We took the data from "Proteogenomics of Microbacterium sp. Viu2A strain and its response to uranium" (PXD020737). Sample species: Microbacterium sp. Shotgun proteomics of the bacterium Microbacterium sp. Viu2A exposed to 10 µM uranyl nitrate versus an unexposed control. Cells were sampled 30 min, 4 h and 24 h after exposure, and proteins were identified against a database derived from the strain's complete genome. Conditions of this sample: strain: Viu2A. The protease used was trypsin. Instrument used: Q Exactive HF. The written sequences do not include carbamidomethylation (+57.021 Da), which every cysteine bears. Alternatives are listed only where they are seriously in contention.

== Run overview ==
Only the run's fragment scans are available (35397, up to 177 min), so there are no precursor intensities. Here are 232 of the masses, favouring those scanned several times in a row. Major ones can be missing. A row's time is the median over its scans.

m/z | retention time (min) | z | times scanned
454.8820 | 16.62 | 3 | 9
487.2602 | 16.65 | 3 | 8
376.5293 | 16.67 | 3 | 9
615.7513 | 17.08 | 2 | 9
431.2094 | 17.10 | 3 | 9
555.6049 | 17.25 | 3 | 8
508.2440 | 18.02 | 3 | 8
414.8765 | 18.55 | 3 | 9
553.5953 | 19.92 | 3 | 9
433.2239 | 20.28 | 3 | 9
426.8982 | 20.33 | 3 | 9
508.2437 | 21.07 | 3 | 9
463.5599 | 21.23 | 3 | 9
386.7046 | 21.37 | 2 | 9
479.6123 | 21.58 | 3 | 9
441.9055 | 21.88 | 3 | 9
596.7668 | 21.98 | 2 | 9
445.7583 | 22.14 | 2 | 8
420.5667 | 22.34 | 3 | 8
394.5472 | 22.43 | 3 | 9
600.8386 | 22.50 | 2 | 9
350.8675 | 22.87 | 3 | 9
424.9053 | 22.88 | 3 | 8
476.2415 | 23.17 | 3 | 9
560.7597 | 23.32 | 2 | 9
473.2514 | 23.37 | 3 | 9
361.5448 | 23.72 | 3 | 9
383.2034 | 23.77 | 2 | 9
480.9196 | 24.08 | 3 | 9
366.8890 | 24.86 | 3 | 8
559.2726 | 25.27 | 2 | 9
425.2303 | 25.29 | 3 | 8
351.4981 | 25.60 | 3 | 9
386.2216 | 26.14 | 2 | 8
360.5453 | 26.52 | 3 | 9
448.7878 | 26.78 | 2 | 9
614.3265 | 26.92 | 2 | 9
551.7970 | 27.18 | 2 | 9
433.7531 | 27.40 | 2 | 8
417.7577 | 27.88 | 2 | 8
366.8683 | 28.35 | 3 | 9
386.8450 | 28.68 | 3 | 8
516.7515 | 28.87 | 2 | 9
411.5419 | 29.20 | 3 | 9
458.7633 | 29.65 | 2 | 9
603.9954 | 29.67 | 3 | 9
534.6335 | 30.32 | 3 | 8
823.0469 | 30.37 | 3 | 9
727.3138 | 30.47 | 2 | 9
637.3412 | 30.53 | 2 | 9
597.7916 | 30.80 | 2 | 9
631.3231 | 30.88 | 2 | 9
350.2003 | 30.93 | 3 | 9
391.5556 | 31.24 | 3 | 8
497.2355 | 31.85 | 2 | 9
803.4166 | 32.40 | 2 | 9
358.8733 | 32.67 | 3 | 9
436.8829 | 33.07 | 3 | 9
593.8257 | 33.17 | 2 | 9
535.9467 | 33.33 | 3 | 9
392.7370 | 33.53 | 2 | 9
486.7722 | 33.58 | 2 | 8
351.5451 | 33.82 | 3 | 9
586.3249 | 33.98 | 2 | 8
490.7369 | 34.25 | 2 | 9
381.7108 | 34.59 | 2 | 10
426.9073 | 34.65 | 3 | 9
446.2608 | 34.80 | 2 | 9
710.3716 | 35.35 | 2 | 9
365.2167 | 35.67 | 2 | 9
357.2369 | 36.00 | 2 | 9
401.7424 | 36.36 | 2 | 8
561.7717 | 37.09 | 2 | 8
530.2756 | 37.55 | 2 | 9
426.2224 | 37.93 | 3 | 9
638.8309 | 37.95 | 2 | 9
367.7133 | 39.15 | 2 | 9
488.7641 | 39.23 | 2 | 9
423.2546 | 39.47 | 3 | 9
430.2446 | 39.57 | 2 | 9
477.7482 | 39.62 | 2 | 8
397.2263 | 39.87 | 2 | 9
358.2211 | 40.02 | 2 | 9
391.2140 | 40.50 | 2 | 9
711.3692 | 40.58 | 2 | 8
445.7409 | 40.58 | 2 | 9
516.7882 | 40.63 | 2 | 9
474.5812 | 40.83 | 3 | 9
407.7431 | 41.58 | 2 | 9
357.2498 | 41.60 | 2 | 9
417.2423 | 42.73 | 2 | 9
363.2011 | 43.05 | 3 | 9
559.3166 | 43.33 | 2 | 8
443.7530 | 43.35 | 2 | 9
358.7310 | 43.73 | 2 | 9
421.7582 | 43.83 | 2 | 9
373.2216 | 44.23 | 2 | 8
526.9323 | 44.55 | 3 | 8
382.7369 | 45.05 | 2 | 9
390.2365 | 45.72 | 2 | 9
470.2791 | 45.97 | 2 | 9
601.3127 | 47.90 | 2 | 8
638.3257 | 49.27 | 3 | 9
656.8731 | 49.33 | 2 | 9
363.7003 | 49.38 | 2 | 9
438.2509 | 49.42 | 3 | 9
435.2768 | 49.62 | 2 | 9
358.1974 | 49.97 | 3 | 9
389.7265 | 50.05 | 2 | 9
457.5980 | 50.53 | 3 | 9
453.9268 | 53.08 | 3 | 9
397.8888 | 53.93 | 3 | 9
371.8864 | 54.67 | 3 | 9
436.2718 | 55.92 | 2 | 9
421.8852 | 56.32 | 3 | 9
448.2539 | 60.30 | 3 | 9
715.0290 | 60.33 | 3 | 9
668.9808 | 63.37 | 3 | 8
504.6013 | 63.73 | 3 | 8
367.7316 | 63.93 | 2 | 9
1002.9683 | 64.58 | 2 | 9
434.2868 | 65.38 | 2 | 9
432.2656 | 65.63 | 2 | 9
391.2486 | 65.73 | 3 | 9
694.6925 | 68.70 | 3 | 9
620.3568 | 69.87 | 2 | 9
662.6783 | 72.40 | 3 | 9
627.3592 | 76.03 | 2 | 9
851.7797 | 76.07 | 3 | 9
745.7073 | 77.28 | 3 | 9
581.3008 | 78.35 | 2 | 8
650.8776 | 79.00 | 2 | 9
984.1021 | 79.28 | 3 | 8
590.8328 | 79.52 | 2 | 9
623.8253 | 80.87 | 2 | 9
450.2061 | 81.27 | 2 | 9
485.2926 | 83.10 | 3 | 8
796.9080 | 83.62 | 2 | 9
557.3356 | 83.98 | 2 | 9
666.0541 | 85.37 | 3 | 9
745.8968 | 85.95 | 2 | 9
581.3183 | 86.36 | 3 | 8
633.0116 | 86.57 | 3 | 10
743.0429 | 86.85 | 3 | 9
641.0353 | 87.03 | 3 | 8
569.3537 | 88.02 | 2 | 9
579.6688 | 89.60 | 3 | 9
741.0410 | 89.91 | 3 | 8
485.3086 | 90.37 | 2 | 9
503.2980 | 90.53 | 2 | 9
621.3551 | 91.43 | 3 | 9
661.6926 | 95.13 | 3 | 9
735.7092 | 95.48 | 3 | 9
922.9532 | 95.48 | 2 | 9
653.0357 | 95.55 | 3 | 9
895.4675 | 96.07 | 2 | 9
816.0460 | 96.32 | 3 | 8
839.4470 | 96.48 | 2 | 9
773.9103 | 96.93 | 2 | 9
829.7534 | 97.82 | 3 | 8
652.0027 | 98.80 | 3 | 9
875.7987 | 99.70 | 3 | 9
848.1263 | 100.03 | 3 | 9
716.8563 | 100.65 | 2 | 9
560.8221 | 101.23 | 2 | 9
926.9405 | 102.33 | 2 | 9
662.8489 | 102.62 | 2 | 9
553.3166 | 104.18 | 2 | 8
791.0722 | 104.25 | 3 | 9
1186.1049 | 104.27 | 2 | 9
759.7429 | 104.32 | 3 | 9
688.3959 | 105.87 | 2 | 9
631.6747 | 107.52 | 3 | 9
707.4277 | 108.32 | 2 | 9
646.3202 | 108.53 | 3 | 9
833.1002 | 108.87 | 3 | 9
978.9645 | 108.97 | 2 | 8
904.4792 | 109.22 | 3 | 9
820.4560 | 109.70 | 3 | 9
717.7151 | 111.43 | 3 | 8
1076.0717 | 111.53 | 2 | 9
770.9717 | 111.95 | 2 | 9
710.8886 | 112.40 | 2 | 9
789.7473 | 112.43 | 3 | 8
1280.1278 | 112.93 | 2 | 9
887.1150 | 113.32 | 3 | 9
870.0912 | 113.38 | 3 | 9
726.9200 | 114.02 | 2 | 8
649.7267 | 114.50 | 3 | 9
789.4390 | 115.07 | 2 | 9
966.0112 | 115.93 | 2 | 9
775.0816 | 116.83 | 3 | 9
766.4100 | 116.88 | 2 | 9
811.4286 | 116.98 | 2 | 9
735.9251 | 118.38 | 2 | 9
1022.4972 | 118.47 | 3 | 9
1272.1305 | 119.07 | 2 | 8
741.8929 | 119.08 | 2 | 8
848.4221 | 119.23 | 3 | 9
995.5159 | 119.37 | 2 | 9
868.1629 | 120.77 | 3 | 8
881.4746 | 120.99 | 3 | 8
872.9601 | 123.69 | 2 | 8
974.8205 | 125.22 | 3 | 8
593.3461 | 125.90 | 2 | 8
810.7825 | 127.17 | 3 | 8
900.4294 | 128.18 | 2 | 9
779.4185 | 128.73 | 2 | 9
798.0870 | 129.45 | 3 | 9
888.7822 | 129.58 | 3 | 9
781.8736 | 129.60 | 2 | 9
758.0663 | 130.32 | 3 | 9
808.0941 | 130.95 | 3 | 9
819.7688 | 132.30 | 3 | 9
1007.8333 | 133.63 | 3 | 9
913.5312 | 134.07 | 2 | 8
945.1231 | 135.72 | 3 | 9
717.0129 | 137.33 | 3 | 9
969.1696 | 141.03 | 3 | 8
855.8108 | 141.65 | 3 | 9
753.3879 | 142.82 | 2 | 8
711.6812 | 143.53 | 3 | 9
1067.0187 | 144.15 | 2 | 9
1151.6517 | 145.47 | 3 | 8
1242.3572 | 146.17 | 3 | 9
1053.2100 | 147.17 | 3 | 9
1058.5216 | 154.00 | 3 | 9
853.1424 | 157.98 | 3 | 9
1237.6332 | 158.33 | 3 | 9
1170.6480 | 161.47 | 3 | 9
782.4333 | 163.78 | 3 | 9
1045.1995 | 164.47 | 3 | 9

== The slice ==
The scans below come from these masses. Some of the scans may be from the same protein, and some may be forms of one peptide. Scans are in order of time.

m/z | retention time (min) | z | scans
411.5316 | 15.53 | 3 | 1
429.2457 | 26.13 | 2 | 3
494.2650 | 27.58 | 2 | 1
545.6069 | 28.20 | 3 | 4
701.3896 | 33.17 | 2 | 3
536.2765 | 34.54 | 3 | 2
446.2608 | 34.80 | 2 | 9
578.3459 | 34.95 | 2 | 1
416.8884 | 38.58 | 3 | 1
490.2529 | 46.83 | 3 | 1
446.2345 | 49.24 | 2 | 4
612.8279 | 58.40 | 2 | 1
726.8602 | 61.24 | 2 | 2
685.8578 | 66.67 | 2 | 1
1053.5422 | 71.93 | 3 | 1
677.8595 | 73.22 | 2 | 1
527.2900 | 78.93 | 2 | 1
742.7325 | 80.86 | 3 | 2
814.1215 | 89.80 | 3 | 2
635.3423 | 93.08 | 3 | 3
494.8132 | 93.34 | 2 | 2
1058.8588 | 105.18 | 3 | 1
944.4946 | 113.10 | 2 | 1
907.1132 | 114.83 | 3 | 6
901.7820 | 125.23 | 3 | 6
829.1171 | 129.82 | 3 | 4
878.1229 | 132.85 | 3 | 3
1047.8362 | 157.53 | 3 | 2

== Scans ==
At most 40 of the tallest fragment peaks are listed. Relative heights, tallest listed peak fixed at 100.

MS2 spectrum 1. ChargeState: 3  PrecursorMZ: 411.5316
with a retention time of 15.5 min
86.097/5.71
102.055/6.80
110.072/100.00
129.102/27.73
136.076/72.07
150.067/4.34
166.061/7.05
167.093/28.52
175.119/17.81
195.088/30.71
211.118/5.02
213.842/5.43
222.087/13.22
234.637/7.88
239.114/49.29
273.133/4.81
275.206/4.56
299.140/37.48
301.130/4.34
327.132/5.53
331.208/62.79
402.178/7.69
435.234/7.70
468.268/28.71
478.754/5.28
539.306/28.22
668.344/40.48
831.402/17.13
Rank 1: THYYEAHGVR (0.99)
Assignments: 102.055 imm(E) | 110.072 imm(H) | 136.076 imm(Y) | 167.093 internal HG-28 | 175.119 y_1 | 195.088 internal HG | 211.118 a_2 | 234.637 y_4^2 | 239.114 b_2 | 273.133 internal HY-28 | 299.140 internal YY-28 | 301.130 internal HY | 327.132 internal YY | 331.208 y_3 | 402.178 b_3 | 468.268 y_4 | 539.306 y_5 | 668.344 y_6

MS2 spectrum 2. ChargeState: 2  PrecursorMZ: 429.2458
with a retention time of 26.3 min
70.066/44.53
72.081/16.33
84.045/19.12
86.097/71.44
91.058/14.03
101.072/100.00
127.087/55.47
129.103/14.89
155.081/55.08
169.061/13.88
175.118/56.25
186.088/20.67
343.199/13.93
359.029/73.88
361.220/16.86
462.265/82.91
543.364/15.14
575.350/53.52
Rank 1: GPQITVSR (0.99)
Assignments: 70.066 imm(P) | 72.081 imm(V) | 84.045 imm(Q-17) | 86.097 imm(L/I) | 101.072 imm(Q) | 127.087 a_2 | 155.081 b_2 | 175.118 y_1 | 343.199 y_6-18^2 | 361.220 y_3 | 462.265 y_4 | 575.350 y_5

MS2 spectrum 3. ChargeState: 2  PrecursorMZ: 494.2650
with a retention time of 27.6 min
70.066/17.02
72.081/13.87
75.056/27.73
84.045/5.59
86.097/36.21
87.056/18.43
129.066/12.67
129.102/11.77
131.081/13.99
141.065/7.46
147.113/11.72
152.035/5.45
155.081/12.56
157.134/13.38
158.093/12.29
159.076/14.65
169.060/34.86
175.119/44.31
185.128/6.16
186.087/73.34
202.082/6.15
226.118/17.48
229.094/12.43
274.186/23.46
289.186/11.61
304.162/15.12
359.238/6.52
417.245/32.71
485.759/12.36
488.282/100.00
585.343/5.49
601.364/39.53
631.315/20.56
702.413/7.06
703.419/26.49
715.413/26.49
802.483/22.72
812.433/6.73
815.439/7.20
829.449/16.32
Rank 1: ASNNLAIER (0.99)
Assignments: 84.045 imm(E-18) | 86.097 imm(L/I) | 87.056 imm(N) | 131.081 a_2 | 141.065 b_2-18 | 157.134 internal LA-28 | 158.093 y_1-17 | 159.076 b_2 | 175.119 y_1 | 185.128 internal LA | 202.082 internal SN | 229.094 internal NN | 304.162 y_2 | 417.245 y_3 | 485.759 prec-17^2 | 488.282 y_4 | 601.364 y_5 | 715.413 y_6 | 812.433 y_7-17 | 829.449 y_7

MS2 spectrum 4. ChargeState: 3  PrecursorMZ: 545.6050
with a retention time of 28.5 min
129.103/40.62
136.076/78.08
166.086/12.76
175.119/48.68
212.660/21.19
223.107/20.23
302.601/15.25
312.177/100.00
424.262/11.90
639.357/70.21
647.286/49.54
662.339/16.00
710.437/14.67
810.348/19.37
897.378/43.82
Rank 1: RVPAGTGVSYGYDHR (0.99)
Assignments: 136.076 imm(Y) | 175.119 y_1 | 312.177 y_2 | 424.262 b_4 | 639.357 b_7 | 647.286 y_5 | 810.348 y_6 | 897.378 y_7

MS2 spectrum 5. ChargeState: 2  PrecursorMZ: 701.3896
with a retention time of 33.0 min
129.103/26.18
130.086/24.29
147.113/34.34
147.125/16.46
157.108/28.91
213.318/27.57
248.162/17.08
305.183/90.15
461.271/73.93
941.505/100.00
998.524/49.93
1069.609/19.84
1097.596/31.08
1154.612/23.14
Rank 1: RPLLASSTDGVGTK (0.90)
Assignments: 129.103 y_1-18 | 130.086 y_1-17 | 147.113 y_1 | 248.162 y_2 | 305.183 y_3 | 461.271 y_5 | 941.505 b_9 | 998.524 b_10 | 1097.596 b_11 | 1154.612 b_12

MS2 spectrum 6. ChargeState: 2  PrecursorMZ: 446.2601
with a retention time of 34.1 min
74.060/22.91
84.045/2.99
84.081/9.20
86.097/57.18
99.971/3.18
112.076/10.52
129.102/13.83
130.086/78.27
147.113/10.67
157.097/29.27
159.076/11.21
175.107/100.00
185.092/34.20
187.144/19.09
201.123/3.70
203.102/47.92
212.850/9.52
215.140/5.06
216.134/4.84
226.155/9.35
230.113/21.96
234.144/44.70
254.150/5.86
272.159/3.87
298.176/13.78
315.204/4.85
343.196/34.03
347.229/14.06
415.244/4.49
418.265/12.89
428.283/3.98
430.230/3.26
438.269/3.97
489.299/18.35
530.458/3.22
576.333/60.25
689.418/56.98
Rank 1: TTLSAAISK (0.99)
Assignments: 74.060 a_1 | 84.081 imm(K-17) | 86.097 imm(L/I) | 129.102 y_1-18 | 130.086 y_1-17 | 147.113 y_1 | 159.076 internal SA | 175.107 a_2 | 185.092 b_2-18 | 187.144 internal TL-28 | 201.123 y_4-17^2 | 203.102 b_2 | 215.140 internal TL | 216.134 y_2-18 | 230.113 internal SAA | 234.144 y_2 | 254.150 internal LSA-18 | 272.159 internal LSA | 298.176 b_3-18 | 343.196 internal LSAA | 347.229 y_3 | 418.265 y_4 | 489.299 y_5 | 576.333 y_6 | 689.418 y_7

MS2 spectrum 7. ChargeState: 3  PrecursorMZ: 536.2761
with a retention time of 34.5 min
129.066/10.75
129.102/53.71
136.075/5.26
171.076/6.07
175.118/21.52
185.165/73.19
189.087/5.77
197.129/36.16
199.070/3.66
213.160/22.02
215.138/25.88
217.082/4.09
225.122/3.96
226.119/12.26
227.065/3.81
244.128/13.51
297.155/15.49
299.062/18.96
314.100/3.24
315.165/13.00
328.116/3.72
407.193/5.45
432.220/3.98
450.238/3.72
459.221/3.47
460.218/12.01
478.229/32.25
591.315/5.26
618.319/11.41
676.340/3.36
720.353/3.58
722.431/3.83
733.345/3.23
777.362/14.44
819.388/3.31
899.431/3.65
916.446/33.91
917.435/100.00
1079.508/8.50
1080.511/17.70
Rank 1: VLADKYPSDTN(+0.98)VQR (0.55); VLADKYPSDTNVQ(+0.98)R (0.25); none of these (0.20)
Same sequence; the site is what is uncertain.
Assignments (best match): 136.075 imm(Y) | 175.118 y_1 | 185.165 a_2 | 189.087 internal DT-28 | 199.070 internal DT-18 | 213.160 b_2 | 217.082 internal DT | 244.128 internal DK | 315.165 internal ADK | 407.193 internal DKY | 459.221 y_8^2 | 478.229 internal ADKY | 618.319 y_5 | 733.345 y_6 | 899.431 y_8-18 | 917.435 y_8 | 1080.511 y_9

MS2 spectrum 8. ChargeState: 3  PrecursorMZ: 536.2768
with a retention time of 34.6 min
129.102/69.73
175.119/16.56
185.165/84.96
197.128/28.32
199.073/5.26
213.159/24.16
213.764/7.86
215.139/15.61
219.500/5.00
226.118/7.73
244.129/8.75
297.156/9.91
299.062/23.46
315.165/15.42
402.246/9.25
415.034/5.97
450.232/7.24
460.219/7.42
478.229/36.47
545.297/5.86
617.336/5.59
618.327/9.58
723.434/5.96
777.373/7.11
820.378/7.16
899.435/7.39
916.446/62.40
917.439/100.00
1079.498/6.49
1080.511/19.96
Rank 1: VLADKYPSDTN(+0.98)VQR (0.75); VLADKYPSDTNVQR as its M+1 isotope (0.10); none of these (0.15)
Deamidation and a 13C precursor both add about 1 Da.
Assignments (best match): 175.119 y_1 | 185.165 a_2 | 213.159 b_2 | 244.129 internal DK | 315.165 internal ADK | 402.246 y_3 | 478.229 internal ADKY | 618.327 y_5 | 820.378 y_7 | 899.435 y_8-18 | 917.439 y_8 | 1080.511 y_9

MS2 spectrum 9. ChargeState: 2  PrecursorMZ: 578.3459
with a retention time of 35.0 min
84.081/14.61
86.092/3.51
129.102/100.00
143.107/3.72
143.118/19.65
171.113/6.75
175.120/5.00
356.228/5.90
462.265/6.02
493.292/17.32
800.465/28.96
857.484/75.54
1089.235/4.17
Rank 1: GLKGPQITVSR (0.99)
Assignments: 84.081 imm(K-17) | 143.118 a_2 | 171.113 b_2 | 175.120 y_1 | 356.228 b_4 | 462.265 y_4 | 493.292 y_9^2 | 800.465 y_7 | 857.484 y_8

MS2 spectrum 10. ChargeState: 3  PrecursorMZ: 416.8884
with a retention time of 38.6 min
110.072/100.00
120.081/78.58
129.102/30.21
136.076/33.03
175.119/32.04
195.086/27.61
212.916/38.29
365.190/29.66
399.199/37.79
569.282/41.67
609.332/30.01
Rank 1: HGIGFGAPLHDK (0.90)
Assignments: 110.072 imm(H) | 120.081 imm(F) | 129.102 y_1-18 | 195.086 b_2 | 365.190 b_4 | 399.199 y_3 | 569.282 b_6 | 609.332 y_5

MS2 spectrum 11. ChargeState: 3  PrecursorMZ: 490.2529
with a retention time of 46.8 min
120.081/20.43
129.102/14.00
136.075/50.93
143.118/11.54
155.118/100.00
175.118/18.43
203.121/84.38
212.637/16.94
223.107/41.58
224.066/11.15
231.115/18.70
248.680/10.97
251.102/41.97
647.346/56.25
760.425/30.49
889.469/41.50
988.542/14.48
Rank 1: VMSYVELGKTEGR (0.99)
Assignments: 136.075 imm(Y) | 175.118 y_1 | 203.121 a_2 | 223.107 y_4-17^2 | 231.115 b_2 | 251.102 internal SY | 647.346 y_6 | 760.425 y_7 | 889.469 y_8 | 988.542 y_9

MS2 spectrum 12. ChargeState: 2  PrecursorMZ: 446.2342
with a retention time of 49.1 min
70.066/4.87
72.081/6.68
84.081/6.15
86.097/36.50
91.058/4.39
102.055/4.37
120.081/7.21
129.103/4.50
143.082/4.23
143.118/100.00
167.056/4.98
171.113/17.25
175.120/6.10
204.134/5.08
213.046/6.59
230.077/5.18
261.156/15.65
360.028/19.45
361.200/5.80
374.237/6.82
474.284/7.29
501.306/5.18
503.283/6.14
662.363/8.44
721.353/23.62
Rank 1: GLSMELGGK (0.99)
Assignments: 84.081 imm(K-17) | 86.097 imm(L/I) | 102.055 imm(E) | 129.103 y_1-18 | 143.118 a_2 | 171.113 b_2 | 204.134 y_2 | 261.156 y_3 | 374.237 y_4 | 503.283 y_5 | 721.353 y_7

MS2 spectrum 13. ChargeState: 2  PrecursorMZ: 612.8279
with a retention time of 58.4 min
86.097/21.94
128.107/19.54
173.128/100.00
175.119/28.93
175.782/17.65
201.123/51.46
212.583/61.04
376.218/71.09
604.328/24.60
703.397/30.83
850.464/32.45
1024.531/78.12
Rank 1: VTSSFVLDAGTK (0.90)
Assignments: 86.097 imm(L/I) | 173.128 a_2 | 201.123 b_2 | 376.218 y_4 | 604.328 y_6 | 703.397 y_7 | 850.464 y_8 | 1024.531 y_10

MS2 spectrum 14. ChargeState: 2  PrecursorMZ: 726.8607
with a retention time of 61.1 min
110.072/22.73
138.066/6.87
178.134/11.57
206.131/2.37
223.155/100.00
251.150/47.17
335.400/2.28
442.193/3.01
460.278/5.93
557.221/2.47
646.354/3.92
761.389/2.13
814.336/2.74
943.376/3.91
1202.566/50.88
Rank 1: HIPTQDDWAELK (0.90)
Assignments: 110.072 imm(H) | 223.155 a_2 | 251.150 b_2 | 442.193 internal PTQD | 460.278 y_4 | 557.221 internal PTQDD | 646.354 y_5 | 761.389 y_6 | 1202.566 y_10

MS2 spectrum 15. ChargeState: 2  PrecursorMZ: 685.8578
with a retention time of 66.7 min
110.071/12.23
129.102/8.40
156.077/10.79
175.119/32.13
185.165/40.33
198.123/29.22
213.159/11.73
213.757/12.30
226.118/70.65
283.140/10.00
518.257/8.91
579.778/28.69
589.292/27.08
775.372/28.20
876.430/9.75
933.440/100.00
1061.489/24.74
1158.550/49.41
Rank 1: VLPQGTWAEVDR (0.99)
Assignments: 175.119 y_1 | 185.165 a_2 | 198.123 internal PQ-28 | 213.159 b_2 | 226.118 internal PQ | 283.140 internal PQG | 518.257 y_4 | 579.778 y_10^2 | 589.292 y_5 | 775.372 y_6 | 933.440 y_8 | 1061.489 y_9 | 1158.550 y_10

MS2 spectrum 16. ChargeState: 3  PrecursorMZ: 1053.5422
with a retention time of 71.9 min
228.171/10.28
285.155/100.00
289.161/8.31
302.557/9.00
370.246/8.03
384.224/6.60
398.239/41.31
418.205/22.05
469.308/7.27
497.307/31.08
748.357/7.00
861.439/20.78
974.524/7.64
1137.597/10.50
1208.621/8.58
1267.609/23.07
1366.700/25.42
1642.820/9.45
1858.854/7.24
Rank 1: GQVIVKPGSVTPHTDFEGTAYILSKDEGGR (0.90)
Assignments: 228.171 internal VK | 285.155 b_3 | 289.161 y_3 | 370.246 a_4 | 398.239 b_4 | 418.205 y_4 | 497.307 b_5 | 748.357 y_7 | 861.439 y_8 | 974.524 y_9 | 1137.597 y_10 | 1208.621 y_11 | 1267.609 y_24^2 | 1366.700 y_13 | 1642.820 y_15

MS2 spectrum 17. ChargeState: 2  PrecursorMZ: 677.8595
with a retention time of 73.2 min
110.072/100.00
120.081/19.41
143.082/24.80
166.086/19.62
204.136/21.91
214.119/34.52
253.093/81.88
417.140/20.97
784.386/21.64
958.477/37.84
Rank 1: HDIALTLGSGWGK (0.60); none of these (0.40)
Assignments: 110.072 imm(H) | 204.136 y_2 | 253.093 b_2

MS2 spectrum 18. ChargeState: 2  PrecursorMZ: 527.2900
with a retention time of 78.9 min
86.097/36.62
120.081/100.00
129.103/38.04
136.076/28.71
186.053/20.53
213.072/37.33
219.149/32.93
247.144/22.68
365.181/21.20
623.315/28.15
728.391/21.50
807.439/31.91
Rank 1: VFALYDAVR (0.90)
Assignments: 86.097 imm(L/I) | 120.081 imm(F) | 136.076 imm(Y) | 219.149 a_2 | 247.144 b_2 | 623.315 y_5 | 807.439 y_7

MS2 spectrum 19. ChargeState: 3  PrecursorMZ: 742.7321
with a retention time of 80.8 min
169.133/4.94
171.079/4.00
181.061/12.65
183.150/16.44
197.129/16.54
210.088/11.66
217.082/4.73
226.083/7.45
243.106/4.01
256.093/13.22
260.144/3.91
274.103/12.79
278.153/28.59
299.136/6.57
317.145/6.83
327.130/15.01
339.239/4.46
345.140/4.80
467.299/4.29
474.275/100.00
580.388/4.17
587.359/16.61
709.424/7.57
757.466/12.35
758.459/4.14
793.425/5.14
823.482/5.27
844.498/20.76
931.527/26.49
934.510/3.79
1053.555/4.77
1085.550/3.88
Rank 1: ESGAPIKQIENQSSGIIPVMK (0.99)
Assignments: 169.133 internal PV-28 | 197.129 internal PV | 217.082 b_2 | 256.093 b_3-18 | 260.144 y_2-18 | 274.103 b_3 | 278.153 y_2 | 317.145 a_4 | 327.130 b_4-18 | 339.239 internal PIK | 345.140 b_4 | 467.299 internal PIKQ | 474.275 y_4 | 587.359 y_5 | 709.424 internal PIKQIE | 757.466 y_7 | 793.425 b_8-18 | 844.498 y_8 | 931.527 y_9 | 1053.555 b_10

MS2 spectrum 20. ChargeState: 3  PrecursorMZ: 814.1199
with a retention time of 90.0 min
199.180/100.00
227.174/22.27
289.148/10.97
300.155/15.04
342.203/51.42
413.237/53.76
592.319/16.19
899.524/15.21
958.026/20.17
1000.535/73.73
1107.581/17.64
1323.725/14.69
Rank 1: LIDALGGGVHALSHVTGGGIAANLAR (0.60); none of these (0.40)
Assignments: 199.180 a_2 | 227.174 b_2 | 300.155 internal IDA | 342.203 b_3 | 413.237 b_4 | 958.026 y_21^2 | 1000.535 y_11 | 1107.581 y_24^2 | 1323.725 y_14

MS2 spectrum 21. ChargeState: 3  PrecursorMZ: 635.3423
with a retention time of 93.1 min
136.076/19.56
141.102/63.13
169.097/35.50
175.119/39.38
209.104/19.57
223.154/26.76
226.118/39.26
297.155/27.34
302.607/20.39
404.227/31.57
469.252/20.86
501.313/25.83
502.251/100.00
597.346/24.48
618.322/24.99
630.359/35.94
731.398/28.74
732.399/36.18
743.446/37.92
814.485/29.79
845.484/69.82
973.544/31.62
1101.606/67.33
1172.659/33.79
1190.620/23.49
Rank 1: HIGGHIVGMSTALEAIAAR (0.90)
Assignments: 175.119 y_1 | 223.154 a_2 | 501.313 y_5 | 502.251 b_5 | 630.359 y_6 | 743.446 y_7 | 814.485 y_8 | 1190.620 y_12

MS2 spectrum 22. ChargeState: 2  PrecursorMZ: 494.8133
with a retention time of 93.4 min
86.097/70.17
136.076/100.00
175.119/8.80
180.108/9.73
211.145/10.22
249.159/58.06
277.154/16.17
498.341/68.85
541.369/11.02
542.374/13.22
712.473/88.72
Rank 1: LYTLPLLR (0.90)
Assignments: 86.097 imm(L/I) | 136.076 imm(Y) | 175.119 y_1 | 211.145 internal LP | 249.159 a_2 | 277.154 b_2 | 498.341 y_4 | 712.473 y_6

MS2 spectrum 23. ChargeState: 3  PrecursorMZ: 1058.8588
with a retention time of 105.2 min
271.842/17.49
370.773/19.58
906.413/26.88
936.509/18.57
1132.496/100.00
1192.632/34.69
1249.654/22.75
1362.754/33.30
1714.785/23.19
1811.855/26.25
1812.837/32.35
Rank 1: MIHVDLGAVEAILPPEEQVPGEEYTHGSR as its M+1 isotope (0.60); none of these (0.40)
Assignments: 906.413 y_16^2 | 936.509 b_9 | 1132.496 y_10 | 1249.654 b_12 | 1362.754 b_13 | 1714.785 y_15 | 1811.855 y_16

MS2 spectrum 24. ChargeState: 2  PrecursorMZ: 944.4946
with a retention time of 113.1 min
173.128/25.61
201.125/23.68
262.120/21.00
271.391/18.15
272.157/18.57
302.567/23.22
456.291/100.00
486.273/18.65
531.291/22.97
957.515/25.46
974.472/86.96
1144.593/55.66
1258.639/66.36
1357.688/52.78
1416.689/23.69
Rank 1: GVFNLVNGLGEDAGDALVK (0.60); none of these (0.40)
Assignments: 262.120 internal FN | 531.291 b_5 | 974.472 y_10 | 1144.593 y_12 | 1258.639 y_13 | 1357.688 y_14

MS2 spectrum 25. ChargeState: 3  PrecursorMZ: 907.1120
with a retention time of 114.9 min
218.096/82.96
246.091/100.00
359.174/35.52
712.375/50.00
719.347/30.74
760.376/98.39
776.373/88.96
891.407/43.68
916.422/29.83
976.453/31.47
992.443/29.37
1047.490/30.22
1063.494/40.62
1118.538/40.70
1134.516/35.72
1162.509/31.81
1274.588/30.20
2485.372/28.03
Rank 1: NMITGAAQMDGAILVVAATDGPM(+15.99)AQTR (0.90)
Assignments: 218.096 a_2 | 246.091 b_2 | 359.174 b_3 | 712.375 y_7-64 | 719.347 y_6 | 776.373 y_7 | 891.407 y_8 | 992.443 y_9 | 1063.494 y_10 | 1134.516 y_11 | 1274.588 b_13

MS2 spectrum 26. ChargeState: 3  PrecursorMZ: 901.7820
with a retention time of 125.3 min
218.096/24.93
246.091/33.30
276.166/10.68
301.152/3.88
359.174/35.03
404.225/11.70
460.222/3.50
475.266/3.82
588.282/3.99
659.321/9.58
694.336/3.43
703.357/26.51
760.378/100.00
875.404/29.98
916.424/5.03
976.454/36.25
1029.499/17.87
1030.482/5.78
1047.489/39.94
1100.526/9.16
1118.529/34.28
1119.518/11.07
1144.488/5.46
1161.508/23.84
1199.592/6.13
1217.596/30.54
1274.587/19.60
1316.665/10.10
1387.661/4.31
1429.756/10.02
Relative to scan 25, the neutral mass is about 15.99 Da lighter. The peaks in common include that scan's b_2, b_3 and b_13. Shifted by that mass: that scan's y_6 to 703.357, y_7 to 760.378, y_8 to 875.404, y_9 to 976.454, y_10 to 1047.489.
Rank 1: NMITGAAQMDGAILVVAATDGPMAQTR (0.99)
Assignments: 218.096 a_2 | 246.091 b_2 | 276.166 y_2 | 301.152 internal AQT | 359.174 b_3 | 404.225 y_3 | 460.222 b_4 | 475.266 y_4 | 588.282 b_6 | 659.321 b_7 | 703.357 y_6 | 760.378 y_7 | 875.404 y_8 | 976.454 y_9 | 1047.489 y_10 | 1100.526 y_11-18 | 1118.529 y_11 | 1144.488 b_12-17 | 1161.508 b_12 | 1199.592 y_12-18 | 1217.596 y_12 | 1274.587 b_13 | 1316.665 y_13 | 1387.661 b_14 | 1429.756 y_14

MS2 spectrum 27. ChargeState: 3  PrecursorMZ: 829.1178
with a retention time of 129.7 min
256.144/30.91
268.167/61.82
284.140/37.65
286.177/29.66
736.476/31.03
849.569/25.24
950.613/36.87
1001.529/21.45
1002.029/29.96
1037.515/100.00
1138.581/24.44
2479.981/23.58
Rank 1: KPIGVAGLITPWNTPFMLESWK (0.60); none of these (0.40)
Assignments: 268.167 internal PIG | 284.140 internal PW | 736.476 b_8 | 849.569 b_9 | 950.613 b_10 | 1037.515 y_8 | 1138.581 y_9

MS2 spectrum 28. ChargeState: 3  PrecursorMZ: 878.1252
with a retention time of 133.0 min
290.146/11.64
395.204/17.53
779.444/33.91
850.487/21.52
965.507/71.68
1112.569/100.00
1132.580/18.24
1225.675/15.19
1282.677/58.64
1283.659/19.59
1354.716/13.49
Rank 1: ATHGPEVLGGVGGFAGLFDASALLGYR (0.90)
Assignments: 395.204 y_3 | 779.444 y_7 | 850.487 y_8 | 965.507 y_9 | 1112.569 y_10 | 1132.580 b_13 | 1225.675 y_11 | 1282.677 y_12

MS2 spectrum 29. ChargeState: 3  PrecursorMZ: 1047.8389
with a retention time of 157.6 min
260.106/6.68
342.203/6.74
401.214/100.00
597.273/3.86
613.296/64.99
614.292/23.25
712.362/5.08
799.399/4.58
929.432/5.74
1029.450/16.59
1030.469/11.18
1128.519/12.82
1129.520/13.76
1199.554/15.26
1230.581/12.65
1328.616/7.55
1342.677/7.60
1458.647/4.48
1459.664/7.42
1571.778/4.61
Rank 1: ALEGDEKWTQAILDLMQAVDDSVPDPER (0.90)
Assignments: 260.106 internal MQ | 342.203 internal ILD | 401.214 y_3 | 613.296 y_5 | 712.362 y_6 | 799.399 y_7 | 929.432 b_8 | 1029.450 y_9 | 1030.469 b_9 | 1128.519 y_10 | 1129.520 y_10 isotope | 1199.554 y_11 | 1342.677 b_12 | 1458.647 y_13

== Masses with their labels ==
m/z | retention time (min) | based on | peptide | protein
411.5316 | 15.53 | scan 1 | THYYEAHGVR | Purine-nucleoside phosphorylase (A0ACD4BA13)
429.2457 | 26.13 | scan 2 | GPQITVSR | nusA
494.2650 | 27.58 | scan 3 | ASNNLAIER | nrdE
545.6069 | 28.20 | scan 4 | RVPAGTGVSYGYDHR | Alanine racemase (A0A4Y4B844)
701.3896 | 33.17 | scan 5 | RPLLASSTDGVGTK | purM
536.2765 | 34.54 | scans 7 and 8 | VLADKYPSDTN(+0.98)VQR (uncertain) | tuf
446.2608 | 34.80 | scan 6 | TTLSAAISK | tuf
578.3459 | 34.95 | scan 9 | GLKGPQITVSR | nusA
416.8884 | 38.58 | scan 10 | HGIGFGAPLHDK | clpX
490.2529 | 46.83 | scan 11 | VMSYVELGKTEGR | a variant or close relative of hpaE
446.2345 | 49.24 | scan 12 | GLSMELGGK | hpaE
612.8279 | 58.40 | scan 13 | VTSSFVLDAGTK | nusA
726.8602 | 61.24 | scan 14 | HIPTQDDWAELK | nrdE
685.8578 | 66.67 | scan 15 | VLPQGTWAEVDR | purM
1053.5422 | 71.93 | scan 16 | GQVIVKPGSVTPHTDFEGTAYILSKDEGGR | tuf
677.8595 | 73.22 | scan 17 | HDIALTLGSGWGK (uncertain) | Purine-nucleoside phosphorylase (A0ACD4BA13), if the peptide is right
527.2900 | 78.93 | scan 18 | VFALYDAVR | DUF1684 domain-containing protein (A0A4Y4BA43)
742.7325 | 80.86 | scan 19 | ESGAPIKQIENQSSGIIPVMK | nrdE
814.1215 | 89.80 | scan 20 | LIDALGGGVHALSHVTGGGIAANLAR (uncertain) | purM, if the peptide is right
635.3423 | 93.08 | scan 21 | HIGGHIVGMSTALEAIAAR | Purine-nucleoside phosphorylase (A0ACD4BA13)
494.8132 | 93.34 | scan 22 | LYTLPLLR | purM
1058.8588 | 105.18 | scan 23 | MIHVDLGAVEAILPPEEQVPGEEYTHGSR as its M+1 isotope (uncertain) | nusA, if the peptide is right
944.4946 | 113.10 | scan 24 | GVFNLVNGLGEDAGDALVK (uncertain) | a variant or close relative of hpaE, if the peptide is right
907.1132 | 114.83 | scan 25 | NMITGAAQMDGAILVVAATDGPM(+15.99)AQTR | tuf
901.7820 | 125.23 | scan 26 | NMITGAAQMDGAILVVAATDGPMAQTR | tuf
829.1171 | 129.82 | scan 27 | KPIGVAGLITPWNTPFMLESWK (uncertain) | hpaE, if the peptide is right
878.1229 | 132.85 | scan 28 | ATHGPEVLGGVGGFAGLFDASALLGYR | purM
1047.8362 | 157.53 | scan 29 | ALEGDEKWTQAILDLMQAVDDSVPDPER | tuf

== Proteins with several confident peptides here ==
- Scans 1 and 21: 2 peptides of Purine-nucleoside phosphorylase (NMQ05_06340, A0ACD4BA13, Microbacterium maritypicum). These scans cover residues 98-107 and 208-226 of its 277 residues. Scan 17 may belong here too.
- Scans 2, 9 and 13: 3 peptides of Transcription termination/antitermination protein NusA (nusA, A0A4Y4B6R1, Microbacterium maritypicum). These scans cover residues 170-180 and 274-285 of its 327 residues. Scan 23 may belong here too.
- Scans 3, 14 and 19: 3 peptides of Ribonucleoside-diphosphate reductase (nrdE, A0AAJ5VEI5, Microbacterium maritypicum). These scans cover residues 218-238, 510-518 and 559-570 of its 714 residues.
- Scans 5, 15, 22 and 28: 4 peptides of Phosphoribosylformylglycinamidine cyclo-ligase (purM, A0A4Y4B8Z0, Microbacterium maritypicum). These scans cover residues 32-72, 231-238 and 265-276 of its 369 residues. Scan 20 may belong here too.
- Scans 6, 8, 16, 25, 26 and 29: 5 peptides of Elongation factor Tu (tuf, A0ACD4B3X4, Microbacterium maritypicum). These scans cover residues 26-48, 94-120, 180-207 and 292-321 of its 396 residues. Scan 7 may belong here too.
- Scans 11 and 12: 2 peptides of 5-carboxymethyl-2-hydroxymuconate semialdehyde dehydrogenase (hpaE, A0AAJ6ASF2, Microbacterium maritypicum) or of its close relatives. Scans 24 and 27 may belong here too.